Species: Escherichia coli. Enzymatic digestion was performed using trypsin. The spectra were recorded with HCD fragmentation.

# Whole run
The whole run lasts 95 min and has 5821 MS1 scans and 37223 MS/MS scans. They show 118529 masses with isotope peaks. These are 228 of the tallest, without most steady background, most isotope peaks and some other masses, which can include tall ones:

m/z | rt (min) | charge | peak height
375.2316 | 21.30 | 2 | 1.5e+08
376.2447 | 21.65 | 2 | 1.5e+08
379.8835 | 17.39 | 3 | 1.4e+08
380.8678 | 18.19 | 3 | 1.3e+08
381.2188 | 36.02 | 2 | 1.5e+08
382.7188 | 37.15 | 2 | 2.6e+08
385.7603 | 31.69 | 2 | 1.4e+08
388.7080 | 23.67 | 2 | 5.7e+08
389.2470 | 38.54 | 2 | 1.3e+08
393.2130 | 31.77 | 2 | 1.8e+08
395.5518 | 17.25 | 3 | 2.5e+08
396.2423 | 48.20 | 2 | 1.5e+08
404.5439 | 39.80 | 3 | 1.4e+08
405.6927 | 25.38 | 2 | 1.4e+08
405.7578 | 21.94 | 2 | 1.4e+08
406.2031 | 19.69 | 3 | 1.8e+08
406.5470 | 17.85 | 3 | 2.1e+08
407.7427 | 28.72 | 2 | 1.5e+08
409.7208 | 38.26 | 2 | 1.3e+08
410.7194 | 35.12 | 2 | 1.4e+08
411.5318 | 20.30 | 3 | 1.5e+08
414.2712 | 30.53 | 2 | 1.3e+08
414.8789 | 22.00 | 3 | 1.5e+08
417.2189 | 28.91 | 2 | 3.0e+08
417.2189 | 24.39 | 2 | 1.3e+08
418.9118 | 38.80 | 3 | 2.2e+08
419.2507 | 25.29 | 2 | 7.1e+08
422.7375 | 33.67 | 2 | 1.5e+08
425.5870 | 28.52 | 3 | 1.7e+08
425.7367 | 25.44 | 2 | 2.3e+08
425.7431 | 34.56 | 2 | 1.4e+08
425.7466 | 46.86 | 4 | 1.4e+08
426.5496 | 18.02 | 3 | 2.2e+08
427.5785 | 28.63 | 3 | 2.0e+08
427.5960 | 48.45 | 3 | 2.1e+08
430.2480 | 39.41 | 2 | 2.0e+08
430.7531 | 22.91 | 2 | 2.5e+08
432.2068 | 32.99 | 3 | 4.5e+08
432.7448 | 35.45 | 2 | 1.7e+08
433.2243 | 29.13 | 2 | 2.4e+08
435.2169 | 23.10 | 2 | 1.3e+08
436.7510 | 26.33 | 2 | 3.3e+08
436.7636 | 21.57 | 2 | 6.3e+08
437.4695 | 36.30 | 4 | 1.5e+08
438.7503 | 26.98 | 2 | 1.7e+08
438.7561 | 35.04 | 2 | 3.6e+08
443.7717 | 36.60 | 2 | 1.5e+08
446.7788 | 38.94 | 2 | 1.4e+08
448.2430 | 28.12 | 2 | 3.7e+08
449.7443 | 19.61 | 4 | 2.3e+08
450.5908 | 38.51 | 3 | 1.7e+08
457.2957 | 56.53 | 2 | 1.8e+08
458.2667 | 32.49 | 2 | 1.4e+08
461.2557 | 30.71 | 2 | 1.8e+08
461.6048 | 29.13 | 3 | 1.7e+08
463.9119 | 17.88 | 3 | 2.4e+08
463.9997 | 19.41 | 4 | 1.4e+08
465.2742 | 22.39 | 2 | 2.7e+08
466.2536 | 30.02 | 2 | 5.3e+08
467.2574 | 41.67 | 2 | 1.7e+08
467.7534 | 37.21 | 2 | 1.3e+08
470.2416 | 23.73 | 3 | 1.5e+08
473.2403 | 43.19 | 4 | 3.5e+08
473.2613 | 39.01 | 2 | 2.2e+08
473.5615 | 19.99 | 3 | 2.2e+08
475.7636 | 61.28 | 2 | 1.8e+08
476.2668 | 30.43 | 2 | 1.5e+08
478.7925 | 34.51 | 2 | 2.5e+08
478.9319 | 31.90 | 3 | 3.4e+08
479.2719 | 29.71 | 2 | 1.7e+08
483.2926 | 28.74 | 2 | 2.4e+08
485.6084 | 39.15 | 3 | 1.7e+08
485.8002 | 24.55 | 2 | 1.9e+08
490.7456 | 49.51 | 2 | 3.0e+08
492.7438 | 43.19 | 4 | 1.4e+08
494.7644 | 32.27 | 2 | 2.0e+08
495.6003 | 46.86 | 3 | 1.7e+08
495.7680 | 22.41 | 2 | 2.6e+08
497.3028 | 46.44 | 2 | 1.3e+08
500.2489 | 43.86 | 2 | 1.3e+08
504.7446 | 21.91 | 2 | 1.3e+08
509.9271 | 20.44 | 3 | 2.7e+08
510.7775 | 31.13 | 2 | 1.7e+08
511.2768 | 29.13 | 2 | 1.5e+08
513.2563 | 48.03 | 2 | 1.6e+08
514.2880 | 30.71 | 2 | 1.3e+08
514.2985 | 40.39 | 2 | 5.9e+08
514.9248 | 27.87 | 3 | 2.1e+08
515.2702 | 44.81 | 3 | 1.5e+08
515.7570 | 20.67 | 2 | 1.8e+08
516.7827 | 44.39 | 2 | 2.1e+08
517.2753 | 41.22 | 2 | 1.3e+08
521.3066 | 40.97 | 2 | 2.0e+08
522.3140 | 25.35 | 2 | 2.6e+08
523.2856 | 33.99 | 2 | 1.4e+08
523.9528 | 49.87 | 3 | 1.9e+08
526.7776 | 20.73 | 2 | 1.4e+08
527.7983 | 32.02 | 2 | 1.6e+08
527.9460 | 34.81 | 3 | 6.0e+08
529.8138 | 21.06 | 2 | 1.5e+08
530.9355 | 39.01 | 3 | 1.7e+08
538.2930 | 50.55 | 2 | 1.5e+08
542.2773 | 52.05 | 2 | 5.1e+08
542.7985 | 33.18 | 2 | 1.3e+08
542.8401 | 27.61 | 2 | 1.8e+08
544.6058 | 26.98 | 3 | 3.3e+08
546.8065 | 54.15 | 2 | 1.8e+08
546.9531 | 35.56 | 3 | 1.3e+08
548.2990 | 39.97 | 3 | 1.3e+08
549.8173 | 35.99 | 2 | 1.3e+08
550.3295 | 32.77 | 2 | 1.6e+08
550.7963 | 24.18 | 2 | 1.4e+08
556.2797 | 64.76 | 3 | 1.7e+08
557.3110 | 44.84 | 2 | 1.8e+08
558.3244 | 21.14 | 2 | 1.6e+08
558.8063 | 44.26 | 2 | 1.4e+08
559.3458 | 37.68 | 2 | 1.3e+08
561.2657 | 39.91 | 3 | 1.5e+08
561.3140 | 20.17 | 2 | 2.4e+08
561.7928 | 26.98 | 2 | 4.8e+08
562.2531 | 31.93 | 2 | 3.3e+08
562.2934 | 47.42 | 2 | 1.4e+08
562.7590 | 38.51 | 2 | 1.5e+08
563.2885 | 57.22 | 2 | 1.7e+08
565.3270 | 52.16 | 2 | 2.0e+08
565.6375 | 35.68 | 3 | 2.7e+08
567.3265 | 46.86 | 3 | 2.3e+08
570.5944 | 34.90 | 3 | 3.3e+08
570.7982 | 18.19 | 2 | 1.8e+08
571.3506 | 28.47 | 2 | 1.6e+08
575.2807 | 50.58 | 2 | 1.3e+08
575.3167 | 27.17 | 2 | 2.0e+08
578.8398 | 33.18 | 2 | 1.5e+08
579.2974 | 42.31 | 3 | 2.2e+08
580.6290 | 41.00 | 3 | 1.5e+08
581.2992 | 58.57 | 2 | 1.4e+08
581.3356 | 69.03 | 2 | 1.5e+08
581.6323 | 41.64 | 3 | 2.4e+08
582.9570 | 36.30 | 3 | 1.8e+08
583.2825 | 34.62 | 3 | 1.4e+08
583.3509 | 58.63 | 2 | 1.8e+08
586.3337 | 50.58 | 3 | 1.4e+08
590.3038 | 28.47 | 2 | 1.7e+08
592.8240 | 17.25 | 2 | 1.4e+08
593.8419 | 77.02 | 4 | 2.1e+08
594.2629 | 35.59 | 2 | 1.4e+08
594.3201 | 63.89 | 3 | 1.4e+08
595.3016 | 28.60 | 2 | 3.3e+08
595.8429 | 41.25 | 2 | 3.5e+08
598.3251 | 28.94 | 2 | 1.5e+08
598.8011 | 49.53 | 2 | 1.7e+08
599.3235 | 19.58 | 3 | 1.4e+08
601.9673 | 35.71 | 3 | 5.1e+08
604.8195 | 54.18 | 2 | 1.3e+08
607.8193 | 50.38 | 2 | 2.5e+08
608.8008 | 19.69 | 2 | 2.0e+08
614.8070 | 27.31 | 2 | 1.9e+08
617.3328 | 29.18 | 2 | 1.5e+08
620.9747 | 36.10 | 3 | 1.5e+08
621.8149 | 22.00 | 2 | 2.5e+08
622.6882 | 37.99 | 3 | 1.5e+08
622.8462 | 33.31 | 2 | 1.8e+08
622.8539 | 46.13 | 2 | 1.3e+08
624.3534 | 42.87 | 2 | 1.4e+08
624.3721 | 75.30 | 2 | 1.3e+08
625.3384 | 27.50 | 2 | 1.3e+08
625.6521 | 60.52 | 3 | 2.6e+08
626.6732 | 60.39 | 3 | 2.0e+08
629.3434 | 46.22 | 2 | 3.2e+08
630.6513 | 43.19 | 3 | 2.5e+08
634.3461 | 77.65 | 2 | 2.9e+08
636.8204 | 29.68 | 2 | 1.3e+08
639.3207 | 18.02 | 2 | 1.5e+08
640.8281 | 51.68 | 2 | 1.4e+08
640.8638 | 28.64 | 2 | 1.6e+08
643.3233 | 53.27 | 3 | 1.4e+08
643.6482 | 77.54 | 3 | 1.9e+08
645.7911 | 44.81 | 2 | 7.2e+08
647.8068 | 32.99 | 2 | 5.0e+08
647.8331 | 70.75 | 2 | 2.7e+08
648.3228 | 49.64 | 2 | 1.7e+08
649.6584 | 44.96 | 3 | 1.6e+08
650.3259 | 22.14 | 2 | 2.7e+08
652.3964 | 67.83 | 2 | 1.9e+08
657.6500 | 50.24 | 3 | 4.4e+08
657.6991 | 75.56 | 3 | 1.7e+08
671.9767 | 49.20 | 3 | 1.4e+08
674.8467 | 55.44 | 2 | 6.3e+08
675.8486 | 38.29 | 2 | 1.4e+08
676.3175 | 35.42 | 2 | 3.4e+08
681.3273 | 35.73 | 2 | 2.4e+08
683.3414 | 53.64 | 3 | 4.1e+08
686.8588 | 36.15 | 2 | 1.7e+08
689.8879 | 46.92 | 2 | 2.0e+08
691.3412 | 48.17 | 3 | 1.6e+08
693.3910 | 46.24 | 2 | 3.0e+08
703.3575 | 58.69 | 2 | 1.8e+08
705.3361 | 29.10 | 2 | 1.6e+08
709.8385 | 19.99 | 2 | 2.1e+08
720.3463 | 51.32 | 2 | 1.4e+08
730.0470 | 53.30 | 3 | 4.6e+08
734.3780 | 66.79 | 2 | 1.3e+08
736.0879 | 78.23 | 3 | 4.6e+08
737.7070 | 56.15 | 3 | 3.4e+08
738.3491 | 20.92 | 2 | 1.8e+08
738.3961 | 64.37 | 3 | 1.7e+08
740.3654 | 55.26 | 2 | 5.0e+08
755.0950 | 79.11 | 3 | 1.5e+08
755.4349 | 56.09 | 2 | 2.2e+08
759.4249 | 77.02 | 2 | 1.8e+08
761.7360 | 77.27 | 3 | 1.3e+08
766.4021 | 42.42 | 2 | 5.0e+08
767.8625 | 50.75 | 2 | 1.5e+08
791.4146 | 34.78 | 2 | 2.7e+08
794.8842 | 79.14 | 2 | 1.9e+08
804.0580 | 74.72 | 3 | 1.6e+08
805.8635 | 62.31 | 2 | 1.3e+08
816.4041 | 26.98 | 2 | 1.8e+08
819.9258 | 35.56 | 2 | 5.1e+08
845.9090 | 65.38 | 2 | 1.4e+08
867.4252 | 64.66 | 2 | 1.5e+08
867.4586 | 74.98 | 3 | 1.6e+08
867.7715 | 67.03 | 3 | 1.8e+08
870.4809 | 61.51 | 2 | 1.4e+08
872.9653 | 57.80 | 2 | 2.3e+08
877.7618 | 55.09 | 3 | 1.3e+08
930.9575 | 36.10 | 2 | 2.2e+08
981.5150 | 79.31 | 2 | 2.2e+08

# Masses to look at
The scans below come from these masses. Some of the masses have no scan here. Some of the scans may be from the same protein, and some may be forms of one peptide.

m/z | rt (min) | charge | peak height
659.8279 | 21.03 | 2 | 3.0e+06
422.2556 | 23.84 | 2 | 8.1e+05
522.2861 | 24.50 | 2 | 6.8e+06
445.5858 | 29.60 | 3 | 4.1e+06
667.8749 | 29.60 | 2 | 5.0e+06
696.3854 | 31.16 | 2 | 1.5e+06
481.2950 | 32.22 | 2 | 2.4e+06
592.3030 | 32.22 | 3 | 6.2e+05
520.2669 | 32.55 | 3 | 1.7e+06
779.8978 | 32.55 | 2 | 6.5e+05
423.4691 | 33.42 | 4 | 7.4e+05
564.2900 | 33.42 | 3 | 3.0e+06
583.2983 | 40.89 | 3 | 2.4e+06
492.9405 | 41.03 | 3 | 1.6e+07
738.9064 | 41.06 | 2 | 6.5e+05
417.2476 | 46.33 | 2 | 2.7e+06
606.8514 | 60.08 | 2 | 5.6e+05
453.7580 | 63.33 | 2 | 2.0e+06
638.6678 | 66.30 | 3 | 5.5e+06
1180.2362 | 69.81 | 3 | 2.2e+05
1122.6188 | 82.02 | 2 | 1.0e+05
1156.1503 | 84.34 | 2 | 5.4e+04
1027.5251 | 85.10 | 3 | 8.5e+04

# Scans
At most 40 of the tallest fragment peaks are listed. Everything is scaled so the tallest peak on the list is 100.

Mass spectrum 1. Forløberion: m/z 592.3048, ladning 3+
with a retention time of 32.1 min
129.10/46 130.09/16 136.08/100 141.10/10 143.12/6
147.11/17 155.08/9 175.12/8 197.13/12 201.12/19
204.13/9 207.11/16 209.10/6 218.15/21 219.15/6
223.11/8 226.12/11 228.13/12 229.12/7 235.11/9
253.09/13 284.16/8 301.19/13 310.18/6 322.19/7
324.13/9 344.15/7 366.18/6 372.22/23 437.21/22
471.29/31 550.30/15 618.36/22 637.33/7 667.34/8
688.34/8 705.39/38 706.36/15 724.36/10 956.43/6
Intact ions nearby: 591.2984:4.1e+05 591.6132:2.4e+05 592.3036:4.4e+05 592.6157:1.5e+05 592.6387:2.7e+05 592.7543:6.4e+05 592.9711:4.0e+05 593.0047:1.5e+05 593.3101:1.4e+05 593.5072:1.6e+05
Assignment: [Carbamidomethyl]-SKDIDIELHTAGQYK
Posterior probability: 0.20
Runners-up: SKDIDIELH[Carbamidomethyl]TAGQYK (confidence 0.05)
Same sequence; the site is what is uncertain.
Protein: Probable protease SohB (sohB, P0AG14), if the peptide is right
Assigned peaks (best match): imm(Y) 136.08; y1-H2O 129.10; y1 147.11; y1-NH3 130.09; b13-H2O++ 724.36; y6 667.34; int. DID 344.15; y2 310.18

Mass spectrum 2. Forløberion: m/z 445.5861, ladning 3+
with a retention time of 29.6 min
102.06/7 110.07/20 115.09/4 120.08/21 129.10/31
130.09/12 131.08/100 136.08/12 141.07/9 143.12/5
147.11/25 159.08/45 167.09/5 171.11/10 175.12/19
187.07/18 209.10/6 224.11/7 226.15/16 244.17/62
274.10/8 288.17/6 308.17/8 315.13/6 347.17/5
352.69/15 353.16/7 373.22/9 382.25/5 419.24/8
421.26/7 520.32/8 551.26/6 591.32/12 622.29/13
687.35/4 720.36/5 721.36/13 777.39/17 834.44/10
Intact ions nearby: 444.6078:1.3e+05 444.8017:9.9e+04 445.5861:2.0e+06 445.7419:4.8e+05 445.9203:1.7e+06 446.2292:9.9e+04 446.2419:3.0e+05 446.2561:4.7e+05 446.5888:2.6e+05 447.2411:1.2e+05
Assignment: SADAAGVHAVIVPK
Posterior probability: 0.90
Protein: 23S rRNA (guanosine-2'-O-)-methyltransferase RlmB (rlmB, P63179)
Assigned peaks: a2 131.08; y2 244.17; b2 159.08; y1-H2O 129.10; y1 147.11; imm(H) 110.07; int. AD 187.07; y2-H2O 226.15; y1-NH3 130.09; int. AV 171.11; b2-H2O 141.07; int. VHA 308.17; b3 274.10; int. HAVI 421.26; int. DAAG 315.13; int. HA 209.10; y7++ 382.25; int. AV-CO 143.12

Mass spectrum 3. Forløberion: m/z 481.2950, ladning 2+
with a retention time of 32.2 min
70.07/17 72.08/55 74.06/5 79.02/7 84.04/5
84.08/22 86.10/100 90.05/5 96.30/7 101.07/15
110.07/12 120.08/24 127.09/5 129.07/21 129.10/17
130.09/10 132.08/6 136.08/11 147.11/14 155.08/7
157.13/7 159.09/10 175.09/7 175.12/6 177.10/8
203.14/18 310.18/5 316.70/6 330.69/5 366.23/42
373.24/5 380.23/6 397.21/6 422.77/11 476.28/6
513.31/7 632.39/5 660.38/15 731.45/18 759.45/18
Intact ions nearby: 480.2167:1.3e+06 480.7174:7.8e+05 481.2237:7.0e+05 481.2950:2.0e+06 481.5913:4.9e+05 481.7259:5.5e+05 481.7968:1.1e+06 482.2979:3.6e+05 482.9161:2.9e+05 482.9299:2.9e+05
Assignment: KRVEFVLA
Posterior probability: 0.99
Protein: Uncharacterized protein YfgJ (yfgJ, P76575)
Assigned peaks: imm(L/I) 86.10; imm(V) 72.08; imm(F) 120.08; imm(K-NH3) 84.08; b6 759.45; a6 731.45; y2 203.14; b5 660.38; b4 513.31; b6++ 380.23; a5 632.39; y1 90.05; imm(E-H2O) 84.04; b5++ 330.69

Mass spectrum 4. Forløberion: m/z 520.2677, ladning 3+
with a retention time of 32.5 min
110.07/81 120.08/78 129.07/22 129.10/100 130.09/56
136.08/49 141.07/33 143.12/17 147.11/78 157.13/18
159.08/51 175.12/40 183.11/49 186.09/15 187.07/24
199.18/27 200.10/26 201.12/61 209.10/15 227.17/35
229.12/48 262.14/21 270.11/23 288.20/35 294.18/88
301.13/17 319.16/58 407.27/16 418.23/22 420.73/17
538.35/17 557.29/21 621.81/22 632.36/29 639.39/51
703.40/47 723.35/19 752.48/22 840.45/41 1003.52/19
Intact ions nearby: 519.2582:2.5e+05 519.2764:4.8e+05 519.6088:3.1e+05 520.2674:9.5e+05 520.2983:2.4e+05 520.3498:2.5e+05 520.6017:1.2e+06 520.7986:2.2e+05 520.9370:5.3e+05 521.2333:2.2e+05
Assignment: LDAQQYHALTVGDK
Posterior probability: 0.99
Protein: Uncharacterized protein YhhM (yhhM, P37615)
Assigned peaks: y1-H2O 129.10; imm(H) 110.07; y1 147.11; a2 201.12; y3 319.16; y1-NH3 130.09; int. DA-CO 159.08; imm(Y) 136.08; b2 229.12; y7 703.40; y8 840.45; y6 632.36; int. AQ 200.10; int. DA 187.07; y4 418.23; y11-NH3++ 621.81; y2 262.14; y13++ 723.35; y9 1003.52; y8++ 420.73; int. YH 301.13; int. HA 209.10

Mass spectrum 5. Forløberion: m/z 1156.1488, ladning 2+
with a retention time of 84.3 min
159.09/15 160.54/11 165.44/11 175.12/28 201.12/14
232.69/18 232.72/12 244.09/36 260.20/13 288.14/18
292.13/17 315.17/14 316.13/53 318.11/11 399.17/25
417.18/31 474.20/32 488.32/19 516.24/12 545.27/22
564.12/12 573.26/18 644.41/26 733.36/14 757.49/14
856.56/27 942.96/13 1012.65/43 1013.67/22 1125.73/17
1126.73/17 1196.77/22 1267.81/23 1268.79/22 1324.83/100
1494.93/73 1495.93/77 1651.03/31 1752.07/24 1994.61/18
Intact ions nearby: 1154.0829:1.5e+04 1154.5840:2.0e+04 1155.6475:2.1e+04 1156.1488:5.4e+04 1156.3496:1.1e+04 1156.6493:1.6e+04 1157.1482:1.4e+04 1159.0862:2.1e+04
Assignment: no peptide assigned

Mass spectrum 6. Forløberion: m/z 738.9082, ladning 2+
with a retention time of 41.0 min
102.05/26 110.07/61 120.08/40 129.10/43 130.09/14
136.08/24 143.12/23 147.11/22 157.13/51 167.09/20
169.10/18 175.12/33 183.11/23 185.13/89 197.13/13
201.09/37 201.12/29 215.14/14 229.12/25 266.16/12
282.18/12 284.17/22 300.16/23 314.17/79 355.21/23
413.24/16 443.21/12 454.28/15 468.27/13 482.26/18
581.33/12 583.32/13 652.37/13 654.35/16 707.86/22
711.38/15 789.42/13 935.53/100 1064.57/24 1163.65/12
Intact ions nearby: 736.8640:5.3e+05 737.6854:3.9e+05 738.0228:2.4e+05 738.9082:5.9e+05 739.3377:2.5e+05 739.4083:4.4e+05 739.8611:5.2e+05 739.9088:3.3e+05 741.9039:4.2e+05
Assignment: LAEVEPALAEVAHK
Posterior probability: 0.99
Protein: D-amino acid dehydrogenase (dadA, P0A6J7)
Assigned peaks: y9 935.53; b2 185.13; b3 314.17; imm(H) 110.07; a2 157.13; y1-H2O 129.10; int. AE 201.09; int. EV-CO 201.12; imm(E) 102.05; int. EV 229.12; y10 1064.57; y3 355.21; int. AEV 300.16; y1 147.11; y2 284.17; int. PALAE 482.26; int. PA 169.10; y6 654.35; b4 413.24; y4 454.28; y1-NH3 130.09; y9++ 468.27; y5 583.32; int. PAL 282.18; y11 1163.65; int. PALAEV 581.33; y2-H2O 266.16

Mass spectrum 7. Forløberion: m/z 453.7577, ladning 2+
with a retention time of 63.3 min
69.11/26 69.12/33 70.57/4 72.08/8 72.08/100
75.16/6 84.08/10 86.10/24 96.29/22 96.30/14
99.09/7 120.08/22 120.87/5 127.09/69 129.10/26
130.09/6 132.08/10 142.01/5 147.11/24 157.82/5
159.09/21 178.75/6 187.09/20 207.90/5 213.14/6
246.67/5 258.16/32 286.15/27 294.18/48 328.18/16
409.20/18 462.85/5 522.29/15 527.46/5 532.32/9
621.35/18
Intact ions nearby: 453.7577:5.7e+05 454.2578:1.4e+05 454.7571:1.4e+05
Assignment: VWVLDFK
Posterior probability: 0.99
Protein: Probable protease SohB (sohB, P0AG14)
Assigned peaks: imm(V) 72.08; y2 294.18; a2 258.16; b2 286.15; y1-H2O 129.10; y1 147.11; imm(L/I) 86.10; imm(F) 120.08; imm(W) 159.09; y3 409.20; y5 621.35; int. VLD 328.18; y4 522.29; imm(K-NH3) 84.08; y1-NH3 130.09

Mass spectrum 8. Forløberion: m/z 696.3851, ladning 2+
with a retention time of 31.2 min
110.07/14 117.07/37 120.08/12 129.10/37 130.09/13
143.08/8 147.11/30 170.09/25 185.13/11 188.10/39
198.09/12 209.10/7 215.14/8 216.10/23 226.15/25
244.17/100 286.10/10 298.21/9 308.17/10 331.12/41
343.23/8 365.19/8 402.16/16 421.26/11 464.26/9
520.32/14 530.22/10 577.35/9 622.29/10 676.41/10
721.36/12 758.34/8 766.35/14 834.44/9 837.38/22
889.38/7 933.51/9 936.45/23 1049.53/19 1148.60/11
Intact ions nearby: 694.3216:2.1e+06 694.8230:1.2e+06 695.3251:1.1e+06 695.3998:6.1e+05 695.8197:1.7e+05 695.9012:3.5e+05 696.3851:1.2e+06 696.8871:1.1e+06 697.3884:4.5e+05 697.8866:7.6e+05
Against scan 2, the neutral mass is about 57.02 Da heavier. Shared peaks include scan 2's y1 and y2. Shifted by that mass: that scan's b2 to 216.10, b3 to 331.12.
Assignment: [Carbamidomethyl]-SADAAGVHAVIVPK
Posterior probability: 0.75
Protein: 23S rRNA (guanosine-2'-O-)-methyltransferase RlmB (rlmB, P63179), if the peptide is right
Assigned peaks: y2 244.17; b3 331.12; a2 188.10; a1 117.07; y1-H2O 129.10; y1 147.11; y2-H2O 226.15; b10 936.45; b2 216.10; b9 837.38; b11 1049.53; b4 402.16; b8 766.35; imm(H) 110.07; y1-NH3 130.09; b2-H2O 198.09; b12 1148.60; int. HAVI 421.26; b6 530.22; int. VHA 308.17; y3 343.23; int. AGVH 365.19; int. AA 143.08; int. HA 209.10

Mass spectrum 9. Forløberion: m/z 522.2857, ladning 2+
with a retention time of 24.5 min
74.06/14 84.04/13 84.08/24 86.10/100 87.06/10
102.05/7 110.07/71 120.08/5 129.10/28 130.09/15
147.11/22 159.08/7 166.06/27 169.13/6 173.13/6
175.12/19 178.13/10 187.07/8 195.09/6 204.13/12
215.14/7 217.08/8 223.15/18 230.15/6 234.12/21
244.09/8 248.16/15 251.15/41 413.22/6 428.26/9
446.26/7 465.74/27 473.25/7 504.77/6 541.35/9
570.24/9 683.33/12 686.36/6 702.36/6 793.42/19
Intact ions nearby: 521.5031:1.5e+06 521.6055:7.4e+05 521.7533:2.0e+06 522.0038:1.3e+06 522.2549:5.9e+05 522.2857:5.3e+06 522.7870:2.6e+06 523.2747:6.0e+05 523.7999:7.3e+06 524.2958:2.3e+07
Assignment: LHGFNNLTK
Posterior probability: 0.99
Protein: S-adenosylmethionine decarboxylase proenzyme (speD, P0A7F7)
Assigned peaks: imm(L/I) 86.10; imm(H) 110.07; b2 251.15; y1-H2O 129.10; y8++ 465.74; imm(K-NH3) 84.08; y1 147.11; y7 793.42; a2 223.15; y2 248.16; y1-NH3 130.09; imm(T) 74.06; b6 683.33; imm(N) 87.06; int. LT 215.14; int. HG 195.09; y2-H2O 230.15; imm(F) 120.08

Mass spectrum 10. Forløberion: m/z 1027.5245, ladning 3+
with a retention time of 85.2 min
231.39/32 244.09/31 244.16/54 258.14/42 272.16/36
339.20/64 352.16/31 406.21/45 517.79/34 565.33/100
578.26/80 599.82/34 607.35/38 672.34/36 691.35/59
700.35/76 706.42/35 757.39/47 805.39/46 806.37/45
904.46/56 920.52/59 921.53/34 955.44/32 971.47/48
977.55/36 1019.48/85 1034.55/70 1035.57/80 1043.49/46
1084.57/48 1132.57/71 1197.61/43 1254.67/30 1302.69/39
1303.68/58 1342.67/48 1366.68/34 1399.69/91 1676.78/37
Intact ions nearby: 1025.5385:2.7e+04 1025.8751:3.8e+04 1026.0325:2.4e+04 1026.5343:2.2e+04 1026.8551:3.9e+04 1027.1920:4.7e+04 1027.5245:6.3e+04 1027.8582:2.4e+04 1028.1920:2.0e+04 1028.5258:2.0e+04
Assignment: no confident match

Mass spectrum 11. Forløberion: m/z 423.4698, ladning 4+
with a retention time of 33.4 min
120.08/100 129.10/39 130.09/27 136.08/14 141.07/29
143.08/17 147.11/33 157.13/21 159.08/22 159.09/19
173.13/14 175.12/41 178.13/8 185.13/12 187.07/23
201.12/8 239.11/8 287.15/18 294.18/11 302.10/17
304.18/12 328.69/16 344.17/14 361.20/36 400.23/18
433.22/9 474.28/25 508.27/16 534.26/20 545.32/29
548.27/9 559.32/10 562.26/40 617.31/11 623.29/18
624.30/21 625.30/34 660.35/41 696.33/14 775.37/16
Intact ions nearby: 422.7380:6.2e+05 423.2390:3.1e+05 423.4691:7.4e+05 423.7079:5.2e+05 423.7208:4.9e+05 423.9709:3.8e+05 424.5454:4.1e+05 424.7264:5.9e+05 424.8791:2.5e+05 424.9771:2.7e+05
Assignment: FREELNETHQLFK
Posterior probability: 0.90
Protein: Probable protease SohB (sohB, P0AG14)
Assigned peaks: imm(F) 120.08; b4 562.26; y1-H2O 129.10; y1 147.11; y1-NH3 130.09; b2-NH3 287.15; b2 304.18; y2 294.18; b3 433.22

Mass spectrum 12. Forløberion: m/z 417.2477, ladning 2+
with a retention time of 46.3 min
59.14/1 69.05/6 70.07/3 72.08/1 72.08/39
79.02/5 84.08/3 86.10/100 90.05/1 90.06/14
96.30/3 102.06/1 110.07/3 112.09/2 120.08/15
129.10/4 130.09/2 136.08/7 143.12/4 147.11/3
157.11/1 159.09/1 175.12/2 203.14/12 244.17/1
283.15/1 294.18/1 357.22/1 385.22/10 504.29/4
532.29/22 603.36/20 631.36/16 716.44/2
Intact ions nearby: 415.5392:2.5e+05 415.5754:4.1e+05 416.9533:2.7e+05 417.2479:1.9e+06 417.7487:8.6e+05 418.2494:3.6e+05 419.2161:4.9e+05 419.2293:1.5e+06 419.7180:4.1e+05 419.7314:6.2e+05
Against scan 3, this peptide measures about 128.09 Da lighter. Recurring here: that scan's y1 and y2. Shifted by that mass: scan 3's b4 to 385.22 (b3 here), b5 to 532.29 (b4 here), b6 to 631.36 (b5 here).
Assignment: RVEFVLA
Posterior probability: 0.95
Protein: Uncharacterized protein YfgJ (yfgJ, P76575)
Assigned peaks: imm(L/I) 86.10; imm(V) 72.08; b4 532.29; a5 603.36; b5 631.36; imm(F) 120.08; y1 90.06; y2 203.14; b3 385.22; a4 504.29; imm(R-NH3) 112.09; imm(E) 102.06; a3 357.22

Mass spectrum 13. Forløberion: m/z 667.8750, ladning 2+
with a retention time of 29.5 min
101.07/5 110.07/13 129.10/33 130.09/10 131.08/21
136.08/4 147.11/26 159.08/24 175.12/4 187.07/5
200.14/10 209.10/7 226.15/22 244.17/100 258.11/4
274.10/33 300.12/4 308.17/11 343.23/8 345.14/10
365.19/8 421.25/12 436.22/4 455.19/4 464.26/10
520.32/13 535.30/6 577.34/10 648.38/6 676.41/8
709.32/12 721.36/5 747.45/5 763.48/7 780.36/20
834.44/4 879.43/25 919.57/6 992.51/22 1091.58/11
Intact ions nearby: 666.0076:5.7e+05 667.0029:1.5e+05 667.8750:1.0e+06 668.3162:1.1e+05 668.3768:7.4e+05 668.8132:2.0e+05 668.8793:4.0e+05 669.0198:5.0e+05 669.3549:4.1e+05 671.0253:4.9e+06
The same neutral mass as scan 2, at another charge and at about the same time. Recurring here: scan 2's b2, b3, y1 and y2.
Assignment: SADAAGVHAVIVPK
Posterior probability: 0.99
Protein: 23S rRNA (guanosine-2'-O-)-methyltransferase RlmB (rlmB, P63179)
Assigned peaks: y2 244.17; b3 274.10; y1-H2O 129.10; y1 147.11; b10 879.43; b2 159.08; y2-H2O 226.15; b11 992.51; a2 131.08; b9 780.36; imm(H) 110.07; int. HAVI 421.25; b8 709.32; b12 1091.58; int. VHA 308.17; y1-NH3 130.09; b4 345.14; int. AGVH 365.19; y3 343.23; int. HA 209.10; y7 763.48; y9 919.57; int. AD 187.07; int. ADA 258.11; b6-H2O 455.19

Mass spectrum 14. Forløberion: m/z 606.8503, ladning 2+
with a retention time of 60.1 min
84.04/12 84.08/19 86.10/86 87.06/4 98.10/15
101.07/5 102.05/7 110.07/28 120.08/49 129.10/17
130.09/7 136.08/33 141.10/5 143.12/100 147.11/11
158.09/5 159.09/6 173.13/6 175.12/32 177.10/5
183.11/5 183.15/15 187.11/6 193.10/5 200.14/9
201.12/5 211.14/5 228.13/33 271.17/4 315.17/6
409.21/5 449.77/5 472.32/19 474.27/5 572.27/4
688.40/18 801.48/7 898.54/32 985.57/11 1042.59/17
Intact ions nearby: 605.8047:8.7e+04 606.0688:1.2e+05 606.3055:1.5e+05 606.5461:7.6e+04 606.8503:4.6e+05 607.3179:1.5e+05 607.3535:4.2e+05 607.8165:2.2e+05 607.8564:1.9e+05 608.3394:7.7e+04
Assignment: [Carbamidomethyl]-IGSPITDLALR
Posterior probability: 0.85
Protein: Uncharacterized protein YheO (yheO, P64624)
Assigned peaks: a1 143.12; imm(L/I) 86.10; b2 228.13; y1 175.12; y8 898.54; y4 472.32; y6 688.40; y10 1042.59; int. PI-CO 183.15; y9 985.57; a2 200.14; y7 801.48; b3 315.17; y1-NH3 158.09; int. PI 211.14; y8++ 449.77; y2-NH3 271.17

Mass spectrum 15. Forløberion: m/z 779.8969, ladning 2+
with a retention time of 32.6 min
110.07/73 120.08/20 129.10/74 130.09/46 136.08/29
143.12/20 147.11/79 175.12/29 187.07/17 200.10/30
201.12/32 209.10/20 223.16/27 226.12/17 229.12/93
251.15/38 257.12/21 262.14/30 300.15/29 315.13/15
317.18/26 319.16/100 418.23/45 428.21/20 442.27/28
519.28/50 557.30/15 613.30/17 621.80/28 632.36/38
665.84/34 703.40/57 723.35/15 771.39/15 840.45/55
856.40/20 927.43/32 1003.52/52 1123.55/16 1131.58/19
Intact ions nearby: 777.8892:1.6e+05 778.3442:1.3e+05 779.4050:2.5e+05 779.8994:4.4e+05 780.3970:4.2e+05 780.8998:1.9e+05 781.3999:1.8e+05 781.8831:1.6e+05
Same neutral mass as scan 4, in a different charge state and at about the same time. Recurring here: scan 4's y2, y3, y4, y6, y7, y8, y9 and y13++.
Assignment: LDAQQYHALTVGDK
Posterior probability: 0.99
Protein: Uncharacterized protein YhhM (yhhM, P37615)
Assigned peaks: y3 319.16; b2 229.12; y1 147.11; y1-H2O 129.10; imm(H) 110.07; y7 703.40; y8 840.45; y9 1003.52; y5 519.28; y1-NH3 130.09; y4 418.23; y6 632.36; y12++ 665.84; a2 201.12; b8 927.43; int. AQ 200.10; y2 262.14; b3 300.15; imm(Y) 136.08; y11-NH3++ 621.80; int. QQ 257.12; b4 428.21; b7 856.40; int. HA 209.10; y10 1131.58; int. DA 187.07; b10-H2O 1123.55; y13++ 723.35; int. DAQ 315.13; prec-NH3++ 771.39

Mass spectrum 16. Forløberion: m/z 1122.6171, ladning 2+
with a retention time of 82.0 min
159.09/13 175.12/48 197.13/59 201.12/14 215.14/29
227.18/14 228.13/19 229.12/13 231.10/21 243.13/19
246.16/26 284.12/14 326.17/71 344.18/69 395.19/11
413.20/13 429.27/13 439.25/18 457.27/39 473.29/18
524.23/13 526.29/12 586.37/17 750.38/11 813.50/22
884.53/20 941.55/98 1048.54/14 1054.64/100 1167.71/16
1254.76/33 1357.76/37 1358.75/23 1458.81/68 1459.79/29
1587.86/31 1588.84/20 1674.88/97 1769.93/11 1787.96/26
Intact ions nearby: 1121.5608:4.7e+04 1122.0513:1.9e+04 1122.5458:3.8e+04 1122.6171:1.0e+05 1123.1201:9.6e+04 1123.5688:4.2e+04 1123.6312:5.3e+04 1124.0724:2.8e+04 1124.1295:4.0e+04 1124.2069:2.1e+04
Assignment: LTEILSETCSIIGANILNIAR
Posterior probability: 0.99
Protein: S-adenosylmethionine decarboxylase proenzyme (speD, P0A7F7)
Assigned peaks: y10 1054.64; y9 941.55; y16 1674.88; b3-H2O 326.17; b3 344.18; y14 1458.81; b2-H2O 197.13; y1 175.12; b4 457.27; y13 1357.76; y12 1254.76; y15 1587.86; b2 215.14; y17 1787.96; y2 246.16; y7 813.50; int. TE 231.10; y8 884.53; int. NI 228.13; int. EI 243.13; y4 473.29; b4-H2O 439.25; y5 586.37; y11 1167.71; int. LS 201.12; int. IL 227.18; a4 429.27

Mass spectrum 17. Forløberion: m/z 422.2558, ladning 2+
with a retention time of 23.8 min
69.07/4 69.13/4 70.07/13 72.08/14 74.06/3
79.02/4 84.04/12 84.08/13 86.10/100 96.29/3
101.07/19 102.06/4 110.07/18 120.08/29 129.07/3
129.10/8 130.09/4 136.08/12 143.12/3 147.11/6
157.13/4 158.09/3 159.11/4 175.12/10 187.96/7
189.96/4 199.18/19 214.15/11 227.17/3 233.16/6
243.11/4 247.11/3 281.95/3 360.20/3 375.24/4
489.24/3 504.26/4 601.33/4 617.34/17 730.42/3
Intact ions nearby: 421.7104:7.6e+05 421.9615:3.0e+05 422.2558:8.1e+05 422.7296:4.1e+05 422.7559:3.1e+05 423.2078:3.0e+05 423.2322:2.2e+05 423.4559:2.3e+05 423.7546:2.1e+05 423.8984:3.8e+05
Assignment: IINQLSR
Posterior probability: 0.98
Protein: HTH-type transcriptional repressor NsrR (nsrR, P0AF65)
Assigned peaks: imm(L/I) 86.10; imm(Q) 101.07; a2 199.18; y5 617.34; imm(Q-NH3) 84.04; y1 175.12; y3 375.24; b2 227.17; y6 730.42; y1-NH3 158.09

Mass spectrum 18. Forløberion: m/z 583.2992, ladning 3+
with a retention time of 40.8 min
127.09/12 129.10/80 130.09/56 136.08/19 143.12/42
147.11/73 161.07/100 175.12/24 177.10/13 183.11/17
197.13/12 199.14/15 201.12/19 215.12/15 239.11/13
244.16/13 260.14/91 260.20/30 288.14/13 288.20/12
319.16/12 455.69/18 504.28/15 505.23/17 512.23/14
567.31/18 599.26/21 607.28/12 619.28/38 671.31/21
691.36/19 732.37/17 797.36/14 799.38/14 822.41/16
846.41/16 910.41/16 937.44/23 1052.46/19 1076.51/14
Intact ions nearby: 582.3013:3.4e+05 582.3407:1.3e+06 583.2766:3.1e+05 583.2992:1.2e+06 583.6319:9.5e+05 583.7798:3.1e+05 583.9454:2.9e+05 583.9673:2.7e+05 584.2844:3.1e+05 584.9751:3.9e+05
Assignment: [Carbamidomethyl]-FREELNETHQLFK
Posterior probability: 0.40
Runners-up: FRE[Carbamidomethyl]ELNETHQLFK (confidence 0.10); FREE[Carbamidomethyl]LNETHQLFK (confidence 0.10)
Same sequence; the site is what is uncertain.
Protein: Probable protease SohB (sohB, P0AG14), if the peptide is right
Assigned peaks (best match): y1-H2O 129.10; y1 147.11; y1-NH3 130.09; b4 619.28; b10++ 671.31; b5 732.37; b6 846.41; b8 1076.51; a1 177.10; b9++ 607.28

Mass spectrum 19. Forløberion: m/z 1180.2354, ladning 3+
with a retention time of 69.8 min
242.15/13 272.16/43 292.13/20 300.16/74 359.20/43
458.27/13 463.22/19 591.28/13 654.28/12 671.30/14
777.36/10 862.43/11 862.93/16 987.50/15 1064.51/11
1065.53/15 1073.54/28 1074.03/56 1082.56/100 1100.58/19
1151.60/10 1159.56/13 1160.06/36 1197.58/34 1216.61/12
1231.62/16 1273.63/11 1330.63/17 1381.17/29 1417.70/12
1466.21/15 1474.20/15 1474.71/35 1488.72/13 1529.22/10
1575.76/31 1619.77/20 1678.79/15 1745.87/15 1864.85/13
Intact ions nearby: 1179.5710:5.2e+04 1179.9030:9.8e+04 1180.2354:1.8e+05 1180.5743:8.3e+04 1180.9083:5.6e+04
Assignment: unknown

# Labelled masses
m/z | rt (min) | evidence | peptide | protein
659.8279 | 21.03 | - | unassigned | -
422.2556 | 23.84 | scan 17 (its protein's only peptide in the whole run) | IINQLSR | nsrR (rests on one peptide)
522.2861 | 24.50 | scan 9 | LHGFNNLTK | speD
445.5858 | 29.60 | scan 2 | SADAAGVHAVIVPK | rlmB
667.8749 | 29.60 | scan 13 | SADAAGVHAVIVPK | rlmB
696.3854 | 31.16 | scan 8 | [Carbamidomethyl]-SADAAGVHAVIVPK (uncertain) | rlmB, if the peptide is right
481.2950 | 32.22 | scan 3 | KRVEFVLA | yfgJ
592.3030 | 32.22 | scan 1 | [Carbamidomethyl]-SKDIDIELHTAGQYK (only a guess) | sohB, if the peptide is right
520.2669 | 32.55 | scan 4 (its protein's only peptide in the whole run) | LDAQQYHALTVGDK | yhhM (rests on one peptide)
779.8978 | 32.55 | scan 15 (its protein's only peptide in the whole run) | LDAQQYHALTVGDK | yhhM (rests on one peptide)
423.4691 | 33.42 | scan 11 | FREELNETHQLFK | sohB
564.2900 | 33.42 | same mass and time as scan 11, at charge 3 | FREELNETHQLFK | sohB
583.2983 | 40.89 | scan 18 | [Carbamidomethyl]-FREELNETHQLFK (only a guess) | sohB, if the peptide is right
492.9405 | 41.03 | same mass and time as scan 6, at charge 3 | LAEVEPALAEVAHK | dadA
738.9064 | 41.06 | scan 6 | LAEVEPALAEVAHK | dadA
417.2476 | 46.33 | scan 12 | RVEFVLA | yfgJ
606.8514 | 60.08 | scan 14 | [Carbamidomethyl]-IGSPITDLALR | yheO
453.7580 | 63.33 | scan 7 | VWVLDFK | sohB
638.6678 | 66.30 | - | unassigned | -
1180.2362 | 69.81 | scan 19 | unassigned | -
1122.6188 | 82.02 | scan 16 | LTEILSETCSIIGANILNIAR | speD
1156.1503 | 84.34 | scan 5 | unassigned | -
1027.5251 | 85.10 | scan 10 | unassigned | -

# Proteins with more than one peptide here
- Scans 3 and 12: 2 peptides of Uncharacterized protein YfgJ (yfgJ, P76575). These scans cover residues 64-71 of its 71 residues.
- Scans 7 and 11: 2 peptides of Probable protease SohB (sohB, P0AG14). These scans cover residues 103-109 and 247-259 of its 349 residues. Scans 1 and 18 may belong here too.
- Scans 9 and 16: 2 peptides of S-adenosylmethionine decarboxylase proenzyme (speD, P0A7F7). These scans cover residues 6-14 and 48-68 of its 264 residues.